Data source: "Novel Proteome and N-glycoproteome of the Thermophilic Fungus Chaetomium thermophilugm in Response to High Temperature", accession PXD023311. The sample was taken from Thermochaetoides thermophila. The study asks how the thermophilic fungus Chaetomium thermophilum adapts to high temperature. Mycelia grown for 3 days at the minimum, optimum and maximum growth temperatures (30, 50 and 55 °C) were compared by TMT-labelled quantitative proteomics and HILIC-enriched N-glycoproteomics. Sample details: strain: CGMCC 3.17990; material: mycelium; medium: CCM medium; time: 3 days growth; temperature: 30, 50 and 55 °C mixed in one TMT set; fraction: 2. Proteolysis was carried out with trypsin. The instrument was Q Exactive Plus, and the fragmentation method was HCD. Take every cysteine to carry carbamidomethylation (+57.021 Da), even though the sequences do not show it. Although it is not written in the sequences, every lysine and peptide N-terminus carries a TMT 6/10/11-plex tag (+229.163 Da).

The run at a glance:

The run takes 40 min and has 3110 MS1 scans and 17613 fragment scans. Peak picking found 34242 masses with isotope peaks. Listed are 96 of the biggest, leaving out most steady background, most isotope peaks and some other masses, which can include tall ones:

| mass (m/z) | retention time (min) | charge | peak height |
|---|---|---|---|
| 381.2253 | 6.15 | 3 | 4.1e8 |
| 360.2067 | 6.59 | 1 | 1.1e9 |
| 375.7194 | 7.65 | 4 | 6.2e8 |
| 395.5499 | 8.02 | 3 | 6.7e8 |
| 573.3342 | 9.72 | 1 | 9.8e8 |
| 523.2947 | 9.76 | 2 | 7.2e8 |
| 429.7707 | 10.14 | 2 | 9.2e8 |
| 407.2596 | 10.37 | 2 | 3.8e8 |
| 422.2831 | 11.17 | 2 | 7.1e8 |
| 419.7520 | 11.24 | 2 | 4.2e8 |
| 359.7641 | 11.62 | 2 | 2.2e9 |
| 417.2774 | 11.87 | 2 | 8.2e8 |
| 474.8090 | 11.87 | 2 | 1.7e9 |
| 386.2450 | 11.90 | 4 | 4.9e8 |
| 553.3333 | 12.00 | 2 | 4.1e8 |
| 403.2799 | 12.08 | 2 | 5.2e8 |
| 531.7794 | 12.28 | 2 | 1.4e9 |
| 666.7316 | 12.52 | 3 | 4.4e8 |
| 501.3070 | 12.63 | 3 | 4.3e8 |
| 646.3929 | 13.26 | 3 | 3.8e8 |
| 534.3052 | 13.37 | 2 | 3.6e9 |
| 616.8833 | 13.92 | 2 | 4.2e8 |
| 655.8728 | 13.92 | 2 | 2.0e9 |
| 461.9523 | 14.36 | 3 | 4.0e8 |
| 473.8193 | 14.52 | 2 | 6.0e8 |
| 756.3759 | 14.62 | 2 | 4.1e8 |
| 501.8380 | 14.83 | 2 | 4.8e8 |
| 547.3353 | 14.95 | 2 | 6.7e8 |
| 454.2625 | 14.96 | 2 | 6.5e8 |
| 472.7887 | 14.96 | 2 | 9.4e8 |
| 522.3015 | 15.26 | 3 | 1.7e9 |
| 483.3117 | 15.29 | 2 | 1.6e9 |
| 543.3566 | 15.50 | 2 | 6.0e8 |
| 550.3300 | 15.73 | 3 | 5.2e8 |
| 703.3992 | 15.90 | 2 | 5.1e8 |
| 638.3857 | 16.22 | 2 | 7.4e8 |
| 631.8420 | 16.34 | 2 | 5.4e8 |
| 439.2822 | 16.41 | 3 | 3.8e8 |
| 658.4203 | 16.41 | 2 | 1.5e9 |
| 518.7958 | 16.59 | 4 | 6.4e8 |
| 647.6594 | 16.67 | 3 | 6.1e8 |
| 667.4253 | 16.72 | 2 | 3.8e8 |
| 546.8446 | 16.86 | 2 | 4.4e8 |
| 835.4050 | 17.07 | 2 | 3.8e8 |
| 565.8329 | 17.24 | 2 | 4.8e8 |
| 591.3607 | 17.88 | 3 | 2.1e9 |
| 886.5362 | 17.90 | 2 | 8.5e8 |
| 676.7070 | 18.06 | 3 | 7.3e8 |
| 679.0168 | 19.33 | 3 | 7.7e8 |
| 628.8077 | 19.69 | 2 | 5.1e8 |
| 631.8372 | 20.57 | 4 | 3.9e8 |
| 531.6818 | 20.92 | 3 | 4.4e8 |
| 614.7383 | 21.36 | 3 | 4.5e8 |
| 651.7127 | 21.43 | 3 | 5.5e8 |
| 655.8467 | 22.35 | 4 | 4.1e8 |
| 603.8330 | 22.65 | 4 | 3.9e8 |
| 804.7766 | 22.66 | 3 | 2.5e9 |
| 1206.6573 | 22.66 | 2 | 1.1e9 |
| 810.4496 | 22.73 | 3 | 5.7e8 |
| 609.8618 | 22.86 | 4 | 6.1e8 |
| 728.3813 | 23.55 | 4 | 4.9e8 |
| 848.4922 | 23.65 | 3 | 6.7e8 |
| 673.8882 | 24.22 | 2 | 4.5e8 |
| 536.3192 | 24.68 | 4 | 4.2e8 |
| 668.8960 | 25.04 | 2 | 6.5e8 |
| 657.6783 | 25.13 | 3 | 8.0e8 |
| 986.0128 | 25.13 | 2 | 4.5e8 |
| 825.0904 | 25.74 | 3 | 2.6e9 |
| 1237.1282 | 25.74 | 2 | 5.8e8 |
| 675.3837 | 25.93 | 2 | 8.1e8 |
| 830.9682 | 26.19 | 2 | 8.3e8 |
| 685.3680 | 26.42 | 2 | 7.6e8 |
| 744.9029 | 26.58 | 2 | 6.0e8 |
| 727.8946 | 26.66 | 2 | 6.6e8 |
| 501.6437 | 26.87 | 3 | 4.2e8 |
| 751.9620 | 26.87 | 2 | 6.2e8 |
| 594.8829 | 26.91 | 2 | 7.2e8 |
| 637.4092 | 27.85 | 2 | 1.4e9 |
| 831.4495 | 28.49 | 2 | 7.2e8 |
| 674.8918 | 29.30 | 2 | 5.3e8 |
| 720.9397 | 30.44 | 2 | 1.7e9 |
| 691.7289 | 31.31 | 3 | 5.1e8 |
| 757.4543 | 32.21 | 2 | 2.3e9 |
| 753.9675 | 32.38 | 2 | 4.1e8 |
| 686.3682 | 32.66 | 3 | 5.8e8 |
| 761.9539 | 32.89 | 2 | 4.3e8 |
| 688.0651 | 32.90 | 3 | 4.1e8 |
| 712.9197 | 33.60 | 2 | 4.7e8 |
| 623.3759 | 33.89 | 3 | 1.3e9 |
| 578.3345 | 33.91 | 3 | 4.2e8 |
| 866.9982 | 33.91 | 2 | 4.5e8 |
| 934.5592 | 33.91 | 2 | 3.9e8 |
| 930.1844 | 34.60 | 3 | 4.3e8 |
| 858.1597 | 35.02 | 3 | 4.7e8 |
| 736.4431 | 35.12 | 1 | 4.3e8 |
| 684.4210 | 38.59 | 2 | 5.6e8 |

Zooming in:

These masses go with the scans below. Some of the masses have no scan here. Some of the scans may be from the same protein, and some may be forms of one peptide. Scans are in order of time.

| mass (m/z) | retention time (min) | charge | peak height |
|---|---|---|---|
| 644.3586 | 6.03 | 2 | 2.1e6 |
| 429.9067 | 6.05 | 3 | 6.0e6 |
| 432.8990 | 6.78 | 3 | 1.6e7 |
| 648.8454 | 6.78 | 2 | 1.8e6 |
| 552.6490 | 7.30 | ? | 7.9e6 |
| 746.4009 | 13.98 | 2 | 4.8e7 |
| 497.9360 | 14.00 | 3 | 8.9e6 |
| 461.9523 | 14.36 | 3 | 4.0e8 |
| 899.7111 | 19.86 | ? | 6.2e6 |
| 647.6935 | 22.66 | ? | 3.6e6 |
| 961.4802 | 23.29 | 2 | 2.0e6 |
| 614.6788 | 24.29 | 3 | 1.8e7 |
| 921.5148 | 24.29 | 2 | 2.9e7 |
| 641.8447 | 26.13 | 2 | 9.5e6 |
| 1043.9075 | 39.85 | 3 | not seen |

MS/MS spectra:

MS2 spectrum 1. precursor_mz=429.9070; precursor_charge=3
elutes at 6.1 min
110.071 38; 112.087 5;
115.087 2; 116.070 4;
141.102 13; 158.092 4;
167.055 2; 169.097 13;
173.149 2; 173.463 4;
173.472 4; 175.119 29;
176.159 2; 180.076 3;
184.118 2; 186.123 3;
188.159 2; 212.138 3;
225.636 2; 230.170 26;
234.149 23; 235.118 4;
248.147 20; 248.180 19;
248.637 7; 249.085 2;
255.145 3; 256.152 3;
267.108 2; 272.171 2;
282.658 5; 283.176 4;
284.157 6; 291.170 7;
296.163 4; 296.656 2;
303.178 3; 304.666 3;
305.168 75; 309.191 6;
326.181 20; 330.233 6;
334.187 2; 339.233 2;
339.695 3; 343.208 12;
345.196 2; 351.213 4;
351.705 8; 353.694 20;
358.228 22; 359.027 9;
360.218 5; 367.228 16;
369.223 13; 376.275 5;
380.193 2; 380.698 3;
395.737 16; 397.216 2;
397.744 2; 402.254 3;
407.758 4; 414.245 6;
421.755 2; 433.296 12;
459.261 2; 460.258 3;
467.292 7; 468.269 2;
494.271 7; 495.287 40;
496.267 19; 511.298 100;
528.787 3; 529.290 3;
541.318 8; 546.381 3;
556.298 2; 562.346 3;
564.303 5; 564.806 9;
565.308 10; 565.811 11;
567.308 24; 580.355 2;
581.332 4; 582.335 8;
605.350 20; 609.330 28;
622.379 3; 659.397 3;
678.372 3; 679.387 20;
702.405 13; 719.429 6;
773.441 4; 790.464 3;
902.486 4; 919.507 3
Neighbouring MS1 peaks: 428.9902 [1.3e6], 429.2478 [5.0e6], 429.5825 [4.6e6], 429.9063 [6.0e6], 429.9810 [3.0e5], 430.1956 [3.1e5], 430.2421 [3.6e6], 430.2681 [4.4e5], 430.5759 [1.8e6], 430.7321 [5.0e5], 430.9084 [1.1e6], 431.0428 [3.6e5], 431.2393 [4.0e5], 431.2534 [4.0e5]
Explained peaks:
- y1 +R, 175.12
- y3 +PA, 343.21
- y4 +A, 414.25
- y5 +P, 511.30
- y5++, 256.15
- y6 +A, 582.34
- y7 +P, 679.39
- y8++ +N, 397.22
- b1 +Q, 358.23
- b2 +H, 495.29
- b2++, 248.15
- b3 +N, 609.33
- b3++, 305.17
- b4++ +P, 353.69
- y1-NH3, 158.09
- y3-NH3, 326.18
- y5-NH3, 494.27
- y6-NH3, 565.31
- b3-H2O++, 296.16
- b3-NH3++, 296.66
- b5-NH3++, 380.70
- a1, 330.23
- a2, 467.29
- a3, 581.33
- PA-CO internal, 141.10
- PA internal, 169.10
- NPAP internal, 380.19
- imm H, 110.07
- imm R-NH3, 112.09
- cleaved tag, 230.17
Proposed peptide: QHNPAPAPAR
Estimated confidence: 98%

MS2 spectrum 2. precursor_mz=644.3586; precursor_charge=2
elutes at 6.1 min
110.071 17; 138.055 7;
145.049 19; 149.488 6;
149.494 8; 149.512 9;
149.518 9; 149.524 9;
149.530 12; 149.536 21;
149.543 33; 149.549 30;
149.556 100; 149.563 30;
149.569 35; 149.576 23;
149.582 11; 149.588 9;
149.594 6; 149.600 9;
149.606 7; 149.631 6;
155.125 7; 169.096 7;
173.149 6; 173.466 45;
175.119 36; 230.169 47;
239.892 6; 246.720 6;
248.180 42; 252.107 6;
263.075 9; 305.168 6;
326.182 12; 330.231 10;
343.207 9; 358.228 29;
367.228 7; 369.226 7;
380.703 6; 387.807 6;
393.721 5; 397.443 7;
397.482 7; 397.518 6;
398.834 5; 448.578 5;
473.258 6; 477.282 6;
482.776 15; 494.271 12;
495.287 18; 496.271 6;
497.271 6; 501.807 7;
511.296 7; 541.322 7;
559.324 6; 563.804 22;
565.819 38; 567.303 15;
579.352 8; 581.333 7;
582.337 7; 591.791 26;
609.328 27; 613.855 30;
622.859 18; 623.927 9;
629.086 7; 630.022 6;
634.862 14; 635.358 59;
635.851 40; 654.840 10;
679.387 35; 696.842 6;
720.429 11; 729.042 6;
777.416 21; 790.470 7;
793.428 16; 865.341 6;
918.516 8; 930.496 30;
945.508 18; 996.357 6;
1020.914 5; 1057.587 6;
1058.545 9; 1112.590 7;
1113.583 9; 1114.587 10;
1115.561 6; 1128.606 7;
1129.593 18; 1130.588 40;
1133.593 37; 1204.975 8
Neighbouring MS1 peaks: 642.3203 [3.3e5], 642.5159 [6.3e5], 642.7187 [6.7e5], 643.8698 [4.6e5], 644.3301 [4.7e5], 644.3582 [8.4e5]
Same neutral mass as scan 1, at another charge and at about the same time. Shared peaks include that scan's b1, b2, b3, y1, y3, y5, y6 and y7.
Explained peaks:
- y1 +R, 175.12
- y3 +PA, 343.21
- y5 +PA, 511.30
- y6 +A, 582.34
- y7 +P, 679.39
- y8 +N, 793.43
- y9 +H, 930.50
- b1 +Q, 358.23
- b2 +H, 495.29
- b3 +N, 609.33
- b5 +PA, 777.42
- b7 +PA, 945.51
- b7++, 473.26
- y3-NH3, 326.18
- y5-NH3, 494.27
- b2-H2O, 477.28
- b5-NH3++, 380.70
- a1, 330.23
- a3, 581.33
- prec-H2O++, 635.36
- prec-NH3++, 635.85
- imm H, 110.07
- cleaved tag, 230.17
Proposed peptide: QHNPAPAPAR
Estimated confidence: 99%

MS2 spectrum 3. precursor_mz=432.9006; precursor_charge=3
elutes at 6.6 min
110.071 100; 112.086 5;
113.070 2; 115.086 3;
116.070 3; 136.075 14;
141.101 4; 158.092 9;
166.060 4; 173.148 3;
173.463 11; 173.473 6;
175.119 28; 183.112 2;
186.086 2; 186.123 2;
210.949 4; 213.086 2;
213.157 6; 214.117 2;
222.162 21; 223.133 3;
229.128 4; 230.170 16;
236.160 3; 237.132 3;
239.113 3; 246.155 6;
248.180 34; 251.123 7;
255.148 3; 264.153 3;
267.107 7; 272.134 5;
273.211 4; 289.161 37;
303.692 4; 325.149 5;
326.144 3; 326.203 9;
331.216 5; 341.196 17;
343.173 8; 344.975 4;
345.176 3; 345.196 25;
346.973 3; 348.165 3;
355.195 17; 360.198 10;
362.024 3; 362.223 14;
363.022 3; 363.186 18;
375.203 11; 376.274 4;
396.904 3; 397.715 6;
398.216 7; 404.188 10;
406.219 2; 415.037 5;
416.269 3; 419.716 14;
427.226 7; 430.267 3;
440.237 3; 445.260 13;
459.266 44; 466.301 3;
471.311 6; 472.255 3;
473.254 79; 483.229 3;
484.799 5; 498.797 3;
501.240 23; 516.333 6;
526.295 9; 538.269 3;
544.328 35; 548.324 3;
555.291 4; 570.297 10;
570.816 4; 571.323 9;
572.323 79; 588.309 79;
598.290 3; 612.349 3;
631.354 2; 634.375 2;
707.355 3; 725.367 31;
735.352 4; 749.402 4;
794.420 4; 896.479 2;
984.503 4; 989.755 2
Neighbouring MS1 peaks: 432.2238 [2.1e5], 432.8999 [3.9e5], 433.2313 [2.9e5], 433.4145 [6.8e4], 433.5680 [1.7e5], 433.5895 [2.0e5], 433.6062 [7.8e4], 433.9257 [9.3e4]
Explained peaks:
- y1 +R, 175.12
- y2 +A, 246.16
- y3 +N, 360.20
- y4 +V, 459.27
- y5 +E, 588.31
- y6 +H, 725.37
- y6++, 363.19
- b1 +D, 345.20
- b2 +Q, 473.25
- b3 +V, 572.32
- b4++ +H, 355.20
- b5++ +E, 419.72
- y1-NH3, 158.09
- y2-NH3, 229.13
- y3-NH3, 343.17
- y5-H2O, 570.30
- y6-H2O, 707.36
- b3-NH3, 555.29
- a2, 445.26
- a3, 544.33
- prec-NH3+++, 427.23
- NA internal, 186.09
- VN-CO internal, 186.12
- VN internal, 214.12
- VH internal, 237.13
- HE-CO internal, 239.11
- HE internal, 267.11
- imm H, 110.07
- imm R-NH3, 112.09
- cleaved tag, 230.17
Proposed peptide: DQVHEVNAR
Estimated confidence: 99%

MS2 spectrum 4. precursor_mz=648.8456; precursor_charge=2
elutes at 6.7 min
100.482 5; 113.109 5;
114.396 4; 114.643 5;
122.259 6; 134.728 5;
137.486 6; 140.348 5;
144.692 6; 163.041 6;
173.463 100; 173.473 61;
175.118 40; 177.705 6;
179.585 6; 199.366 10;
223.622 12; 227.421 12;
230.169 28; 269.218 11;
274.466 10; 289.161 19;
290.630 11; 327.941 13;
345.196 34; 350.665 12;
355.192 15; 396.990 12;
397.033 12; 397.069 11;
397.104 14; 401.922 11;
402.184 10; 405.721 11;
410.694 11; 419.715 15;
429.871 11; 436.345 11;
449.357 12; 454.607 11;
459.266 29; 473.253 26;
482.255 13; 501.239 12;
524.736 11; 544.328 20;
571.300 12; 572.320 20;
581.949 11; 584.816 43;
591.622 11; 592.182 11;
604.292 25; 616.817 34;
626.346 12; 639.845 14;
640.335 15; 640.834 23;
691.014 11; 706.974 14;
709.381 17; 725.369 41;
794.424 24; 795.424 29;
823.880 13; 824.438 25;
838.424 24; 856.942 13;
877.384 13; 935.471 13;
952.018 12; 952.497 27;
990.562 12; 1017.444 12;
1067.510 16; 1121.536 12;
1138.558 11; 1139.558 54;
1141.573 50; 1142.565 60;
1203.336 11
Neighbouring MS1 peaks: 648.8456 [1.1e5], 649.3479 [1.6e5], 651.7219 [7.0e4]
The same neutral mass as scan 3, in a different charge state and at about the same time. Shared peaks include that scan's b1, b2, b3, b4++, b5++, y1, y4 and y6.
Explained peaks:
- y1 +R, 175.12
- y4 +VNA, 459.27
- y6 +HE, 725.37
- y7 +V, 824.44
- y8 +Q, 952.50
- b1 +D, 345.20
- b2 +Q, 473.25
- b3 +V, 572.32
- b4 +H, 709.38
- b4++, 355.19
- b5 +E, 838.42
- b5++, 419.72
- y8-NH3, 935.47
- a3, 544.33
- prec-H2O++, 639.85
- prec-NH3++, 640.34
- cleaved tag, 230.17
- prec-NH3++ 13C, 640.83
Proposed peptide: DQVHEVNAR
Estimated confidence: 99%

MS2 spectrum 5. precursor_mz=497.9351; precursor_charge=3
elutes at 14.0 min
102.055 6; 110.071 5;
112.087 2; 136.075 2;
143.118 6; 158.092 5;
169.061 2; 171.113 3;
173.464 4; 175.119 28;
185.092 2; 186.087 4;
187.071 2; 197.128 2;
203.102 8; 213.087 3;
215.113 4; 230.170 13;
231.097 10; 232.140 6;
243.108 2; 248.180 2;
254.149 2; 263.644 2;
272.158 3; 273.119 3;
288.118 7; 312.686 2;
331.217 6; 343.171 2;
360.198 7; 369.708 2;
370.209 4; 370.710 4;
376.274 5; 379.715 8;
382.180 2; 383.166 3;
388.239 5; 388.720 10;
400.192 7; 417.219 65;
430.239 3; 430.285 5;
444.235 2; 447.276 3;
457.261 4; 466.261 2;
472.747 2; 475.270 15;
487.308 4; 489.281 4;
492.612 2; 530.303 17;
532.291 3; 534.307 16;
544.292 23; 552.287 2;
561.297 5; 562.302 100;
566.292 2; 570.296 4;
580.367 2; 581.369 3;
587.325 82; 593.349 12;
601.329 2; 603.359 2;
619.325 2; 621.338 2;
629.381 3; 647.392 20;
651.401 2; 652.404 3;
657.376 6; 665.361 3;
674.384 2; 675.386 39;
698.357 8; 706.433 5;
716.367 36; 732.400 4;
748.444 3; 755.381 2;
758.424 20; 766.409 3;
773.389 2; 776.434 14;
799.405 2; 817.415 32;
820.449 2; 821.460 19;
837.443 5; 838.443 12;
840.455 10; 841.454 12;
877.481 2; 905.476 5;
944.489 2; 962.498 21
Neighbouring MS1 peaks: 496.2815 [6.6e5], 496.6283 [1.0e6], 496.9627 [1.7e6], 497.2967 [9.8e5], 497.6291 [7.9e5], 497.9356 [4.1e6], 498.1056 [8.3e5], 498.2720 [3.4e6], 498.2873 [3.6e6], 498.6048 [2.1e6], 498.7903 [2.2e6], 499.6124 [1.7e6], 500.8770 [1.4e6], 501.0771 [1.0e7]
Explained peaks:
- y1 +R, 175.12
- y2 +G, 232.14
- y3 +Q, 360.20
- y4 +G, 417.22
- y5 +I, 530.30
- y6 +G, 587.33
- y7 +E, 716.37
- y8 +T, 817.42
- b1 +T, 331.22
- b2 +G, 388.24
- b3 +S, 475.27
- b4 +S, 562.30
- b5 +I, 675.39
- b6 +T, 776.43
- b7 +E, 905.48
- b8 +G, 962.50
- y1-NH3, 158.09
- y2-NH3, 215.11
- y3-NH3, 343.17
- y4-NH3, 400.19
- y6-NH3, 570.30
- y7-H2O, 698.36
- y8-H2O, 799.41
- b3-H2O, 457.26
- b4-H2O, 544.29
- b5-H2O, 657.38
- b6-H2O, 758.42
- b8-H2O, 944.49
- a3, 447.28
- a4, 534.31
- a5, 647.39
- a7, 877.48
- GI-CO internal, 143.12
- EG-H2O internal, 169.06
- GI internal, 171.11
- GQ internal, 186.09
- EG internal, 187.07
- TE-CO internal, 203.10
- TE-H2O internal, 213.09
- TE internal, 231.10
- GQG internal, 243.11
- TEG internal, 288.12
- imm E, 102.06
- imm R-NH3, 112.09
- cleaved tag, 230.17
Proposed peptide: TGSSITEGIGQGR
Estimated confidence: 99%

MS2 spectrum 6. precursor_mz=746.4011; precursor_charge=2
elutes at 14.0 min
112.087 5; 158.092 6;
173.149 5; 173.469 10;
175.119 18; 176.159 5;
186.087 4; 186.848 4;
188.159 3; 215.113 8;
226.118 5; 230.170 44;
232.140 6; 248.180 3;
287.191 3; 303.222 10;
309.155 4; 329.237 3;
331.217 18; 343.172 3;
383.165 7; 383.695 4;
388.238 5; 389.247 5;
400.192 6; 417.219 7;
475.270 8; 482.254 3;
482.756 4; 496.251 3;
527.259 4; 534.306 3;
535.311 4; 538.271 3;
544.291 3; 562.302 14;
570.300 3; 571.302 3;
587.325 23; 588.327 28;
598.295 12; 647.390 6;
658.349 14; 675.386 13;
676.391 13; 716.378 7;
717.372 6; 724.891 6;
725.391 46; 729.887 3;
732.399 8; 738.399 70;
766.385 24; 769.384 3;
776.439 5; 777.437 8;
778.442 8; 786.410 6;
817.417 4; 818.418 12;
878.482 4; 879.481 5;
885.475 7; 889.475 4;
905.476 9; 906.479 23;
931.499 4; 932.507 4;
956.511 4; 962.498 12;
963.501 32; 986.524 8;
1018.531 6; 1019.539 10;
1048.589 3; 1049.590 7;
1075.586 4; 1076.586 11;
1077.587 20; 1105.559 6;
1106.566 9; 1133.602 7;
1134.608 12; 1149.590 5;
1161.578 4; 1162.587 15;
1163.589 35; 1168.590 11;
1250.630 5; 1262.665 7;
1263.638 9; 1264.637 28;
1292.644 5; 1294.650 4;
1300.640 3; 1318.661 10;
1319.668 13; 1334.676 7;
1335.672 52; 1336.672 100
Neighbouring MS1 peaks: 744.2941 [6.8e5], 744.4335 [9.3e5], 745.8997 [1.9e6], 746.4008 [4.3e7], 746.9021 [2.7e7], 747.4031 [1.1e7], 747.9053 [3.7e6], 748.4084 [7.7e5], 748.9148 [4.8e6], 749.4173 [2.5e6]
Same neutral mass as scan 5, at another charge and at about the same time. The peaks in common include scan 5's b6, b7, b8, y1, y2, y4, y6 and y8.
Explained peaks:
- y1 +R, 175.12
- y2 +G, 232.14
- y4 +GQ, 417.22
- y6 +GI, 587.33
- y8 +TE, 817.42
- y12, 1161.58
- b1 +T, 331.22
- b2 +G, 388.24
- b3 +S, 475.27
- b4 +S, 562.30
- b5 +I, 675.39
- b6 +T, 776.44
- b7 +E, 905.48
- b8 +G, 962.50
- b9 +I, 1075.59
- y1-NH3, 158.09
- y2-NH3, 215.11
- y3-NH3, 343.17
- y4-NH3, 400.19
- y6-NH3, 570.30
- b4-H2O, 544.29
- a1, 303.22
- a4, 534.31
- a5, 647.39
- imm R-NH3, 112.09
- cleaved tag, 230.17
Proposed peptide: TGSSITEGIGQGR
Estimated confidence: 99%

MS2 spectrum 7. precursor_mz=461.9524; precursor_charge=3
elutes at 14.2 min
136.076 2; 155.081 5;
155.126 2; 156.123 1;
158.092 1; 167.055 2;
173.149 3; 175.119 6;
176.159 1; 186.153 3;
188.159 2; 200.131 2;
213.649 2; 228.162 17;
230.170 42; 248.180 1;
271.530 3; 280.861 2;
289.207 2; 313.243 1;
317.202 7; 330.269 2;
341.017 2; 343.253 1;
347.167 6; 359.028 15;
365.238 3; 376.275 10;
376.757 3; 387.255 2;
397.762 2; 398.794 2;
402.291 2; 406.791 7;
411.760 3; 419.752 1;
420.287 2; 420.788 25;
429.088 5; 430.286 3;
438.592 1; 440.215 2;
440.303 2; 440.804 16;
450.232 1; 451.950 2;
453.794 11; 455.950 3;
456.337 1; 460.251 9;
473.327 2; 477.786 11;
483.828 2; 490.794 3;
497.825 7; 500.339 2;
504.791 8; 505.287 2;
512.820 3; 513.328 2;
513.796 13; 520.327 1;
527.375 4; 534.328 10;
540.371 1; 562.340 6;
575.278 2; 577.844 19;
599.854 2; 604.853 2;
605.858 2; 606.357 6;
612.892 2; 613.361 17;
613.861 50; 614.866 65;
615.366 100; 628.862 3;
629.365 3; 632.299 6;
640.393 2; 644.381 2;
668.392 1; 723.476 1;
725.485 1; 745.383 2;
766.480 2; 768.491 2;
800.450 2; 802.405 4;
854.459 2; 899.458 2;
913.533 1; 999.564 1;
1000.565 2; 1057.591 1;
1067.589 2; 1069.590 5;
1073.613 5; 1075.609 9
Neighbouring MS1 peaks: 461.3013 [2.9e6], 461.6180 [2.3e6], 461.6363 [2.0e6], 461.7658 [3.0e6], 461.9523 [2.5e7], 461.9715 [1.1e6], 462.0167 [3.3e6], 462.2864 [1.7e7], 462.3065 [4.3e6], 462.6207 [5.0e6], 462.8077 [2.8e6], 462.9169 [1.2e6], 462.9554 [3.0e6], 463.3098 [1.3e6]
Explained peaks: no ion series assigned
Proposed peptide: unknown

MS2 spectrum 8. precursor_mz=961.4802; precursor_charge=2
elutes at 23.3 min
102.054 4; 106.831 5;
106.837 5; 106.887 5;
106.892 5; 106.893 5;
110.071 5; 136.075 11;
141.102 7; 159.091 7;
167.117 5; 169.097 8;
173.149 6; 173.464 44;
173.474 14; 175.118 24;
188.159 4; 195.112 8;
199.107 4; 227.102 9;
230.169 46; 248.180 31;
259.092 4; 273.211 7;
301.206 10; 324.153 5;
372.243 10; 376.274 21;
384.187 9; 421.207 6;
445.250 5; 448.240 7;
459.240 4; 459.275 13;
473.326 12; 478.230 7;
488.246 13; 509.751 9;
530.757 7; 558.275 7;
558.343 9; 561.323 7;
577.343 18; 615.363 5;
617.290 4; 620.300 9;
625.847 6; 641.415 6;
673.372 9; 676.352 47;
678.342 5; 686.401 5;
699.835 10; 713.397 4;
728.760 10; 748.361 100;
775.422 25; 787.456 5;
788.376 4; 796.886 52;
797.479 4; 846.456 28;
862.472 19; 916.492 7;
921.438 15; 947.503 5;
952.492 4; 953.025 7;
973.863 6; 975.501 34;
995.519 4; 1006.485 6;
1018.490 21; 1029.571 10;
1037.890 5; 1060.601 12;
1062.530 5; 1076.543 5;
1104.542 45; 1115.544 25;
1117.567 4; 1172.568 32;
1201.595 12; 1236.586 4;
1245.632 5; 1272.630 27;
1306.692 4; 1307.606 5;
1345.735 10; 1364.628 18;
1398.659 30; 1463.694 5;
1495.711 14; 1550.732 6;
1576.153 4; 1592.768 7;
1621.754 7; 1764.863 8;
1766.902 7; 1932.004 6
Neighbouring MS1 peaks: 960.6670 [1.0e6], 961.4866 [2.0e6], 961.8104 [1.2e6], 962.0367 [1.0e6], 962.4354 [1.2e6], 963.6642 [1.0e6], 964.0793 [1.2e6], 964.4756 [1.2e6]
Explained peaks:
- y1 +R, 175.12
- y4 +SPE, 488.25
- y5 +E, 617.29
- y8 +LFE, 1006.49
- y11 +ATE, 1307.61
- y12 +G, 1364.63
- y13 +V, 1463.69
- y14 +S, 1550.73
- y15 +A, 1621.75
- b1 +A, 301.21
- b2 +A, 372.24
- b3 +S, 459.28
- b4 +V, 558.34
- b5 +G, 615.36
- b6 +A, 686.40
- b7 +T, 787.46
- b8 +E, 916.49
- b9 +L, 1029.57
- y3-NH3, 384.19
- a1, 273.21
- prec-H2O++, 952.49
- imm E, 102.05
- cleaved tag, 230.17
Proposed peptide: AASVGATELFEESPER
Estimated confidence: 90%

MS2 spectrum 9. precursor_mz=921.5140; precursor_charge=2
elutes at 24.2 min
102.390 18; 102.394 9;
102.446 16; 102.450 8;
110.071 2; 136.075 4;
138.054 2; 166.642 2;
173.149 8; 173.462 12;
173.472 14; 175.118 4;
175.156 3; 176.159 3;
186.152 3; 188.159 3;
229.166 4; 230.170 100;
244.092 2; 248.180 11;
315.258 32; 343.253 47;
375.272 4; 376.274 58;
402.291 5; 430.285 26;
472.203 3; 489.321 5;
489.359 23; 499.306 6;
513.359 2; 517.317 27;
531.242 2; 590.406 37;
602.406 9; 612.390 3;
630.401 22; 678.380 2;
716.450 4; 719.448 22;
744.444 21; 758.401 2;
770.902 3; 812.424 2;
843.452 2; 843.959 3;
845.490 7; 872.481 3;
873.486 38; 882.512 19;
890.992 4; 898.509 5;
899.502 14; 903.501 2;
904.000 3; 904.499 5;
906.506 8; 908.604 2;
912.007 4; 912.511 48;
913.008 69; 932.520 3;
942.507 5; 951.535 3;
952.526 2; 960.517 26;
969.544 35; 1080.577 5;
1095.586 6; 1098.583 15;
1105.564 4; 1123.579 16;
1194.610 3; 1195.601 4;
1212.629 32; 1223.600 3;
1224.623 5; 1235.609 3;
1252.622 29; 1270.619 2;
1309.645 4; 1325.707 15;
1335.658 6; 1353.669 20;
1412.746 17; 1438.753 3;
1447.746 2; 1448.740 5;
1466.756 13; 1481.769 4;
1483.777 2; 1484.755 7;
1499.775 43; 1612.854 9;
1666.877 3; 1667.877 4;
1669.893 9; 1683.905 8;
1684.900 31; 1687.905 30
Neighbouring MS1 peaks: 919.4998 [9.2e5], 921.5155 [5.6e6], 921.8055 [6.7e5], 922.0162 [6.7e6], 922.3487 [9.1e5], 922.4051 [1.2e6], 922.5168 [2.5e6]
Explained peaks:
- y1 +K, 376.27
- y2 +L, 489.36
- y3 +T, 590.41
- y4 +E, 719.45
- y5 +Y, 882.51
- y6 +S, 969.54
- y7 +E, 1098.58
- y8 +N, 1212.63
- y9 +L, 1325.71
- y10 +S, 1412.75
- y11 +S, 1499.78
- b1 +I, 343.25
- b2 +S, 430.29
- b3 +S, 517.32
- b4 +L, 630.40
- b5 +N, 744.44
- b6 +E, 873.49
- b7 +S, 960.52
- b8 +Y, 1123.58
- b9 +E, 1252.62
- b10 +T, 1353.67
- b11 +L, 1466.76
- y6-H2O, 951.54
- y7-H2O, 1080.58
- y8-H2O, 1194.61
- y8-NH3, 1195.60
- y11-H2O, 1481.77
- b3-H2O, 499.31
- b4-H2O, 612.39
- b7-H2O, 942.51
- b8-H2O, 1105.56
- b10-H2O, 1335.66
- b11-H2O, 1448.74
- a1, 315.26
- a2, 402.29
- a3, 489.32
- a4, 602.41
- a5, 716.45
- a6, 845.49
- a7, 932.52
- a8, 1095.59
- a9, 1224.62
- a11, 1438.75
- prec-H2O++, 912.51
- prec-NH3++, 913.01
- NE internal, 244.09
- imm Y, 136.08
- cleaved tag, 230.17
Proposed peptide: ISSLNESYETLK
Estimated confidence: 99%

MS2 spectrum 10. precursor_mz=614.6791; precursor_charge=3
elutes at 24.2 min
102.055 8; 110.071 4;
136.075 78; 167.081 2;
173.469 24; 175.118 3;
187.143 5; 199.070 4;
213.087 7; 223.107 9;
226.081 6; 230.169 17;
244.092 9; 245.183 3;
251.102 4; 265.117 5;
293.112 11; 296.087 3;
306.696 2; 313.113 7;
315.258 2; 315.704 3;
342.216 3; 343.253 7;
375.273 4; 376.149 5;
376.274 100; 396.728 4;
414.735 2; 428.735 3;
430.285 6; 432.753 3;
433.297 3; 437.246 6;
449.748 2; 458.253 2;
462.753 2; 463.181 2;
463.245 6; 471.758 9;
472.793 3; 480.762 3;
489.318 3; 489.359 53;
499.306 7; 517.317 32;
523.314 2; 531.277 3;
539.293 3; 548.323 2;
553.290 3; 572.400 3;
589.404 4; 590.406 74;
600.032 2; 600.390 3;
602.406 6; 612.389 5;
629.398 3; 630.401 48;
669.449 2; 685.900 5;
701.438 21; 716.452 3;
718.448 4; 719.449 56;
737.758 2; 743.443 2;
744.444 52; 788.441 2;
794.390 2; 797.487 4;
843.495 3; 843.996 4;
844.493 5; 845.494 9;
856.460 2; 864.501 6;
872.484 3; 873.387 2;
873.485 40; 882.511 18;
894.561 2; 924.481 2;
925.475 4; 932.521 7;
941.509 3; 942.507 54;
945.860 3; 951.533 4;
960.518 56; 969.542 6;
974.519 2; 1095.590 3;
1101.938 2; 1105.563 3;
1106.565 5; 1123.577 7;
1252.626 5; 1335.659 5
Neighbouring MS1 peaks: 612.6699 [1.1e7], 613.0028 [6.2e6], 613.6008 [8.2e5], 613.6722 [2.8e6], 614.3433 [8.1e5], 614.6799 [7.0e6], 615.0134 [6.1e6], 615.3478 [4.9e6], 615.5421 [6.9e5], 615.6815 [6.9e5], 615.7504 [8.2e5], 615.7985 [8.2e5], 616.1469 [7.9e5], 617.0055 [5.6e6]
The same neutral mass as scan 9, at another charge and at about the same time. Recurring here: that scan's b8, b9, y1, y2, y3, y4, y5 and y6.
Explained peaks:
- y1 +K, 376.27
- y2 +L, 489.36
- y2++, 245.18
- y3 +T, 590.41
- y4 +E, 719.45
- y5 +Y, 882.51
- y6 +S, 969.54
- b1 +I, 343.25
- b2 +S, 430.29
- b3 +S, 517.32
- b4 +L, 630.40
- b5 +N, 744.44
- b6 +E, 873.49
- b7 +S, 960.52
- b8 +Y, 1123.58
- b9 +E, 1252.63
- y3-H2O, 572.40
- y4-H2O, 701.44
- y5-H2O, 864.50
- y5-H2O++, 432.75
- y6-H2O, 951.53
- b3-H2O, 499.31
- b4-H2O, 612.39
- b6-NH3, 856.46
- b7-H2O, 942.51
- b8-H2O, 1105.56
- b10-H2O, 1335.66
- a1, 315.26
- a3, 489.32
- a4, 602.41
- a5, 716.45
- a6, 845.49
- a7, 932.52
- a8, 1095.59
- SY-CO internal, 223.11
- NE-H2O internal, 226.08
- NE internal, 244.09
- SY internal, 251.10
- YE-CO internal, 265.12
- YE internal, 293.11
- imm E, 102.06
- imm Y, 136.08
- cleaved tag, 230.17
Proposed peptide: ISSLNESYETLK
Estimated confidence: 99%

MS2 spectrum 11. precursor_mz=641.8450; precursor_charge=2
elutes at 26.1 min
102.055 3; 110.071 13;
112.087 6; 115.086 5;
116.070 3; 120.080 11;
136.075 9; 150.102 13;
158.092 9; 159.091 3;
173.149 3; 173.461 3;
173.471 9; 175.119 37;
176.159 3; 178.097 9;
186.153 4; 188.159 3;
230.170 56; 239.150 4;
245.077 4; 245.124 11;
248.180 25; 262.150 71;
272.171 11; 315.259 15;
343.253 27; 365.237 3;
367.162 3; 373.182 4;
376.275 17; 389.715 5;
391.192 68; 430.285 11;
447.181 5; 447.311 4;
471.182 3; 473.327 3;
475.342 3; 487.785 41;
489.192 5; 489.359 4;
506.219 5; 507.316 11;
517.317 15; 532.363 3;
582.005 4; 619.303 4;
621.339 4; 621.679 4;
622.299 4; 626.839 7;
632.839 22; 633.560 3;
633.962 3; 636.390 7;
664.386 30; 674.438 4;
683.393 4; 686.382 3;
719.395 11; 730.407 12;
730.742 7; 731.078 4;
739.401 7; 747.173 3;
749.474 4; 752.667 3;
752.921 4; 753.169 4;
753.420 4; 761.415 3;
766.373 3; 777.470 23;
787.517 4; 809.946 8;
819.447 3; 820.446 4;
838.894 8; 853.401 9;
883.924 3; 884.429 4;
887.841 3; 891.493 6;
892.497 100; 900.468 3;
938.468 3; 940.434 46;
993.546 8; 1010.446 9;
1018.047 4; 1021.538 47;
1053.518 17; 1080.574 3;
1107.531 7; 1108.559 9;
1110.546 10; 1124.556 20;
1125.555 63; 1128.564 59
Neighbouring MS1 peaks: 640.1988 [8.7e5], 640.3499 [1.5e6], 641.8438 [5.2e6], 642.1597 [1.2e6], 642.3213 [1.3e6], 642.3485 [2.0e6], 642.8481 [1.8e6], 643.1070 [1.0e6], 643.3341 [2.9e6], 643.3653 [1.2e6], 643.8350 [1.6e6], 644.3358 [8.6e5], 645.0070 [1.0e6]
Explained peaks:
- y1 +R, 175.12
- y2 +S, 262.15
- y3 +E, 391.19
- y4 +D, 506.22
- y5 +L, 619.30
- y6 +F, 766.37
- y7 +S, 853.40
- y8 +S, 940.43
- b1 +L, 343.25
- b2 +S, 430.29
- b3 +S, 517.32
- b4 +F, 664.39
- b5 +L, 777.47
- b6 +D, 892.50
- b7 +E, 1021.54
- y1-NH3, 158.09
- y2-NH3, 245.12
- y3-H2O, 373.18
- y4-NH3, 489.19
- a1, 315.26
- a4, 636.39
- a5, 749.47
- a7, 993.55
- prec-H2O++, 632.84
- DE internal, 245.08
- imm E, 102.06
- imm R-NH3, 112.09
- imm F, 120.08
- cleaved tag, 230.17
Proposed peptide: LSSFLDESR
Estimated confidence: 99%

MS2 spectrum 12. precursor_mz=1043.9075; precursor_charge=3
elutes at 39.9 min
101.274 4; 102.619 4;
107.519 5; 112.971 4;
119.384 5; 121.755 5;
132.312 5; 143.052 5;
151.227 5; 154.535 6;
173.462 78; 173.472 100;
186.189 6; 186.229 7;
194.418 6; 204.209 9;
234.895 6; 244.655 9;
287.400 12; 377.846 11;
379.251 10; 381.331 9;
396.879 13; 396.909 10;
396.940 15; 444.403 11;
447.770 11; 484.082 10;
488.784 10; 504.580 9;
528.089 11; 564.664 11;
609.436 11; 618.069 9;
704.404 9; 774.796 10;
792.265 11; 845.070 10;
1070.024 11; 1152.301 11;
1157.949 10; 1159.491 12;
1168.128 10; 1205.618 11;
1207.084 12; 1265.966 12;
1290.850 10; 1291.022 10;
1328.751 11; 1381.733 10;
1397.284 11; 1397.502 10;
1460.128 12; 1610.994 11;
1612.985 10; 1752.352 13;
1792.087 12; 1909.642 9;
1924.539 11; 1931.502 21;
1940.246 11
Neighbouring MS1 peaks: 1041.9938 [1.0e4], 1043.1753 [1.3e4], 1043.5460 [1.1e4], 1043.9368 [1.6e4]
Explained peaks: no ion series assigned
Proposed peptide: unknown

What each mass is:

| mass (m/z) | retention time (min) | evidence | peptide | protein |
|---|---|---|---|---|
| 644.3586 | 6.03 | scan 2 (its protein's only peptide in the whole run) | QHNPAPAPAR | NUP57 (rests on one peptide) |
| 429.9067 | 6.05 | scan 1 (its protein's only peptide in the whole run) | QHNPAPAPAR | NUP57 (rests on one peptide) |
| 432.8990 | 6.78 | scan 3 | DQVHEVNAR | V-type proton ATPase subunit a (G0RYH7) |
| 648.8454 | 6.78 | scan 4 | DQVHEVNAR | V-type proton ATPase subunit a (G0RYH7) |
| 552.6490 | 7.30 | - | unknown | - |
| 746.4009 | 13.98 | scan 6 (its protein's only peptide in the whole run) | TGSSITEGIGQGR | Cysteine synthase 1 (G0SHG2) (rests on one peptide) |
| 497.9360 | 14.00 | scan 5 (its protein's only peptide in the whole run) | TGSSITEGIGQGR | Cysteine synthase 1 (G0SHG2) (rests on one peptide) |
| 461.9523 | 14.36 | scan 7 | unknown | - |
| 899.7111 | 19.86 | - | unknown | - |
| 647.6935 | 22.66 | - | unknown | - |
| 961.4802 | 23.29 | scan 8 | AASVGATELFEESPER | Putative heat shock protein (G0RY37) |
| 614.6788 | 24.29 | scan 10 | ISSLNESYETLK | V-type proton ATPase subunit a (G0RYH7) |
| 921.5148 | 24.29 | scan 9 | ISSLNESYETLK | V-type proton ATPase subunit a (G0RYH7) |
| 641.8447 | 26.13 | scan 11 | LSSFLDESR | Putative heat shock protein (G0RY37) |
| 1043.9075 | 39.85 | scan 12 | unknown | - |

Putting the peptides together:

- Scans 3, 4, 9 and 10: 2 peptides of V-type proton ATPase subunit a (CTHT_0006730, G0RYH7, Chaetomium thermophilum). These scans cover residues 115-126 and 280-288 of its 878 residues.
- Scans 8 and 11: 2 peptides of Putative heat shock protein (CTHT_0005280, G0RY37, Chaetomium thermophilum). These scans cover residues 98-106 and 726-741 of its 749 residues.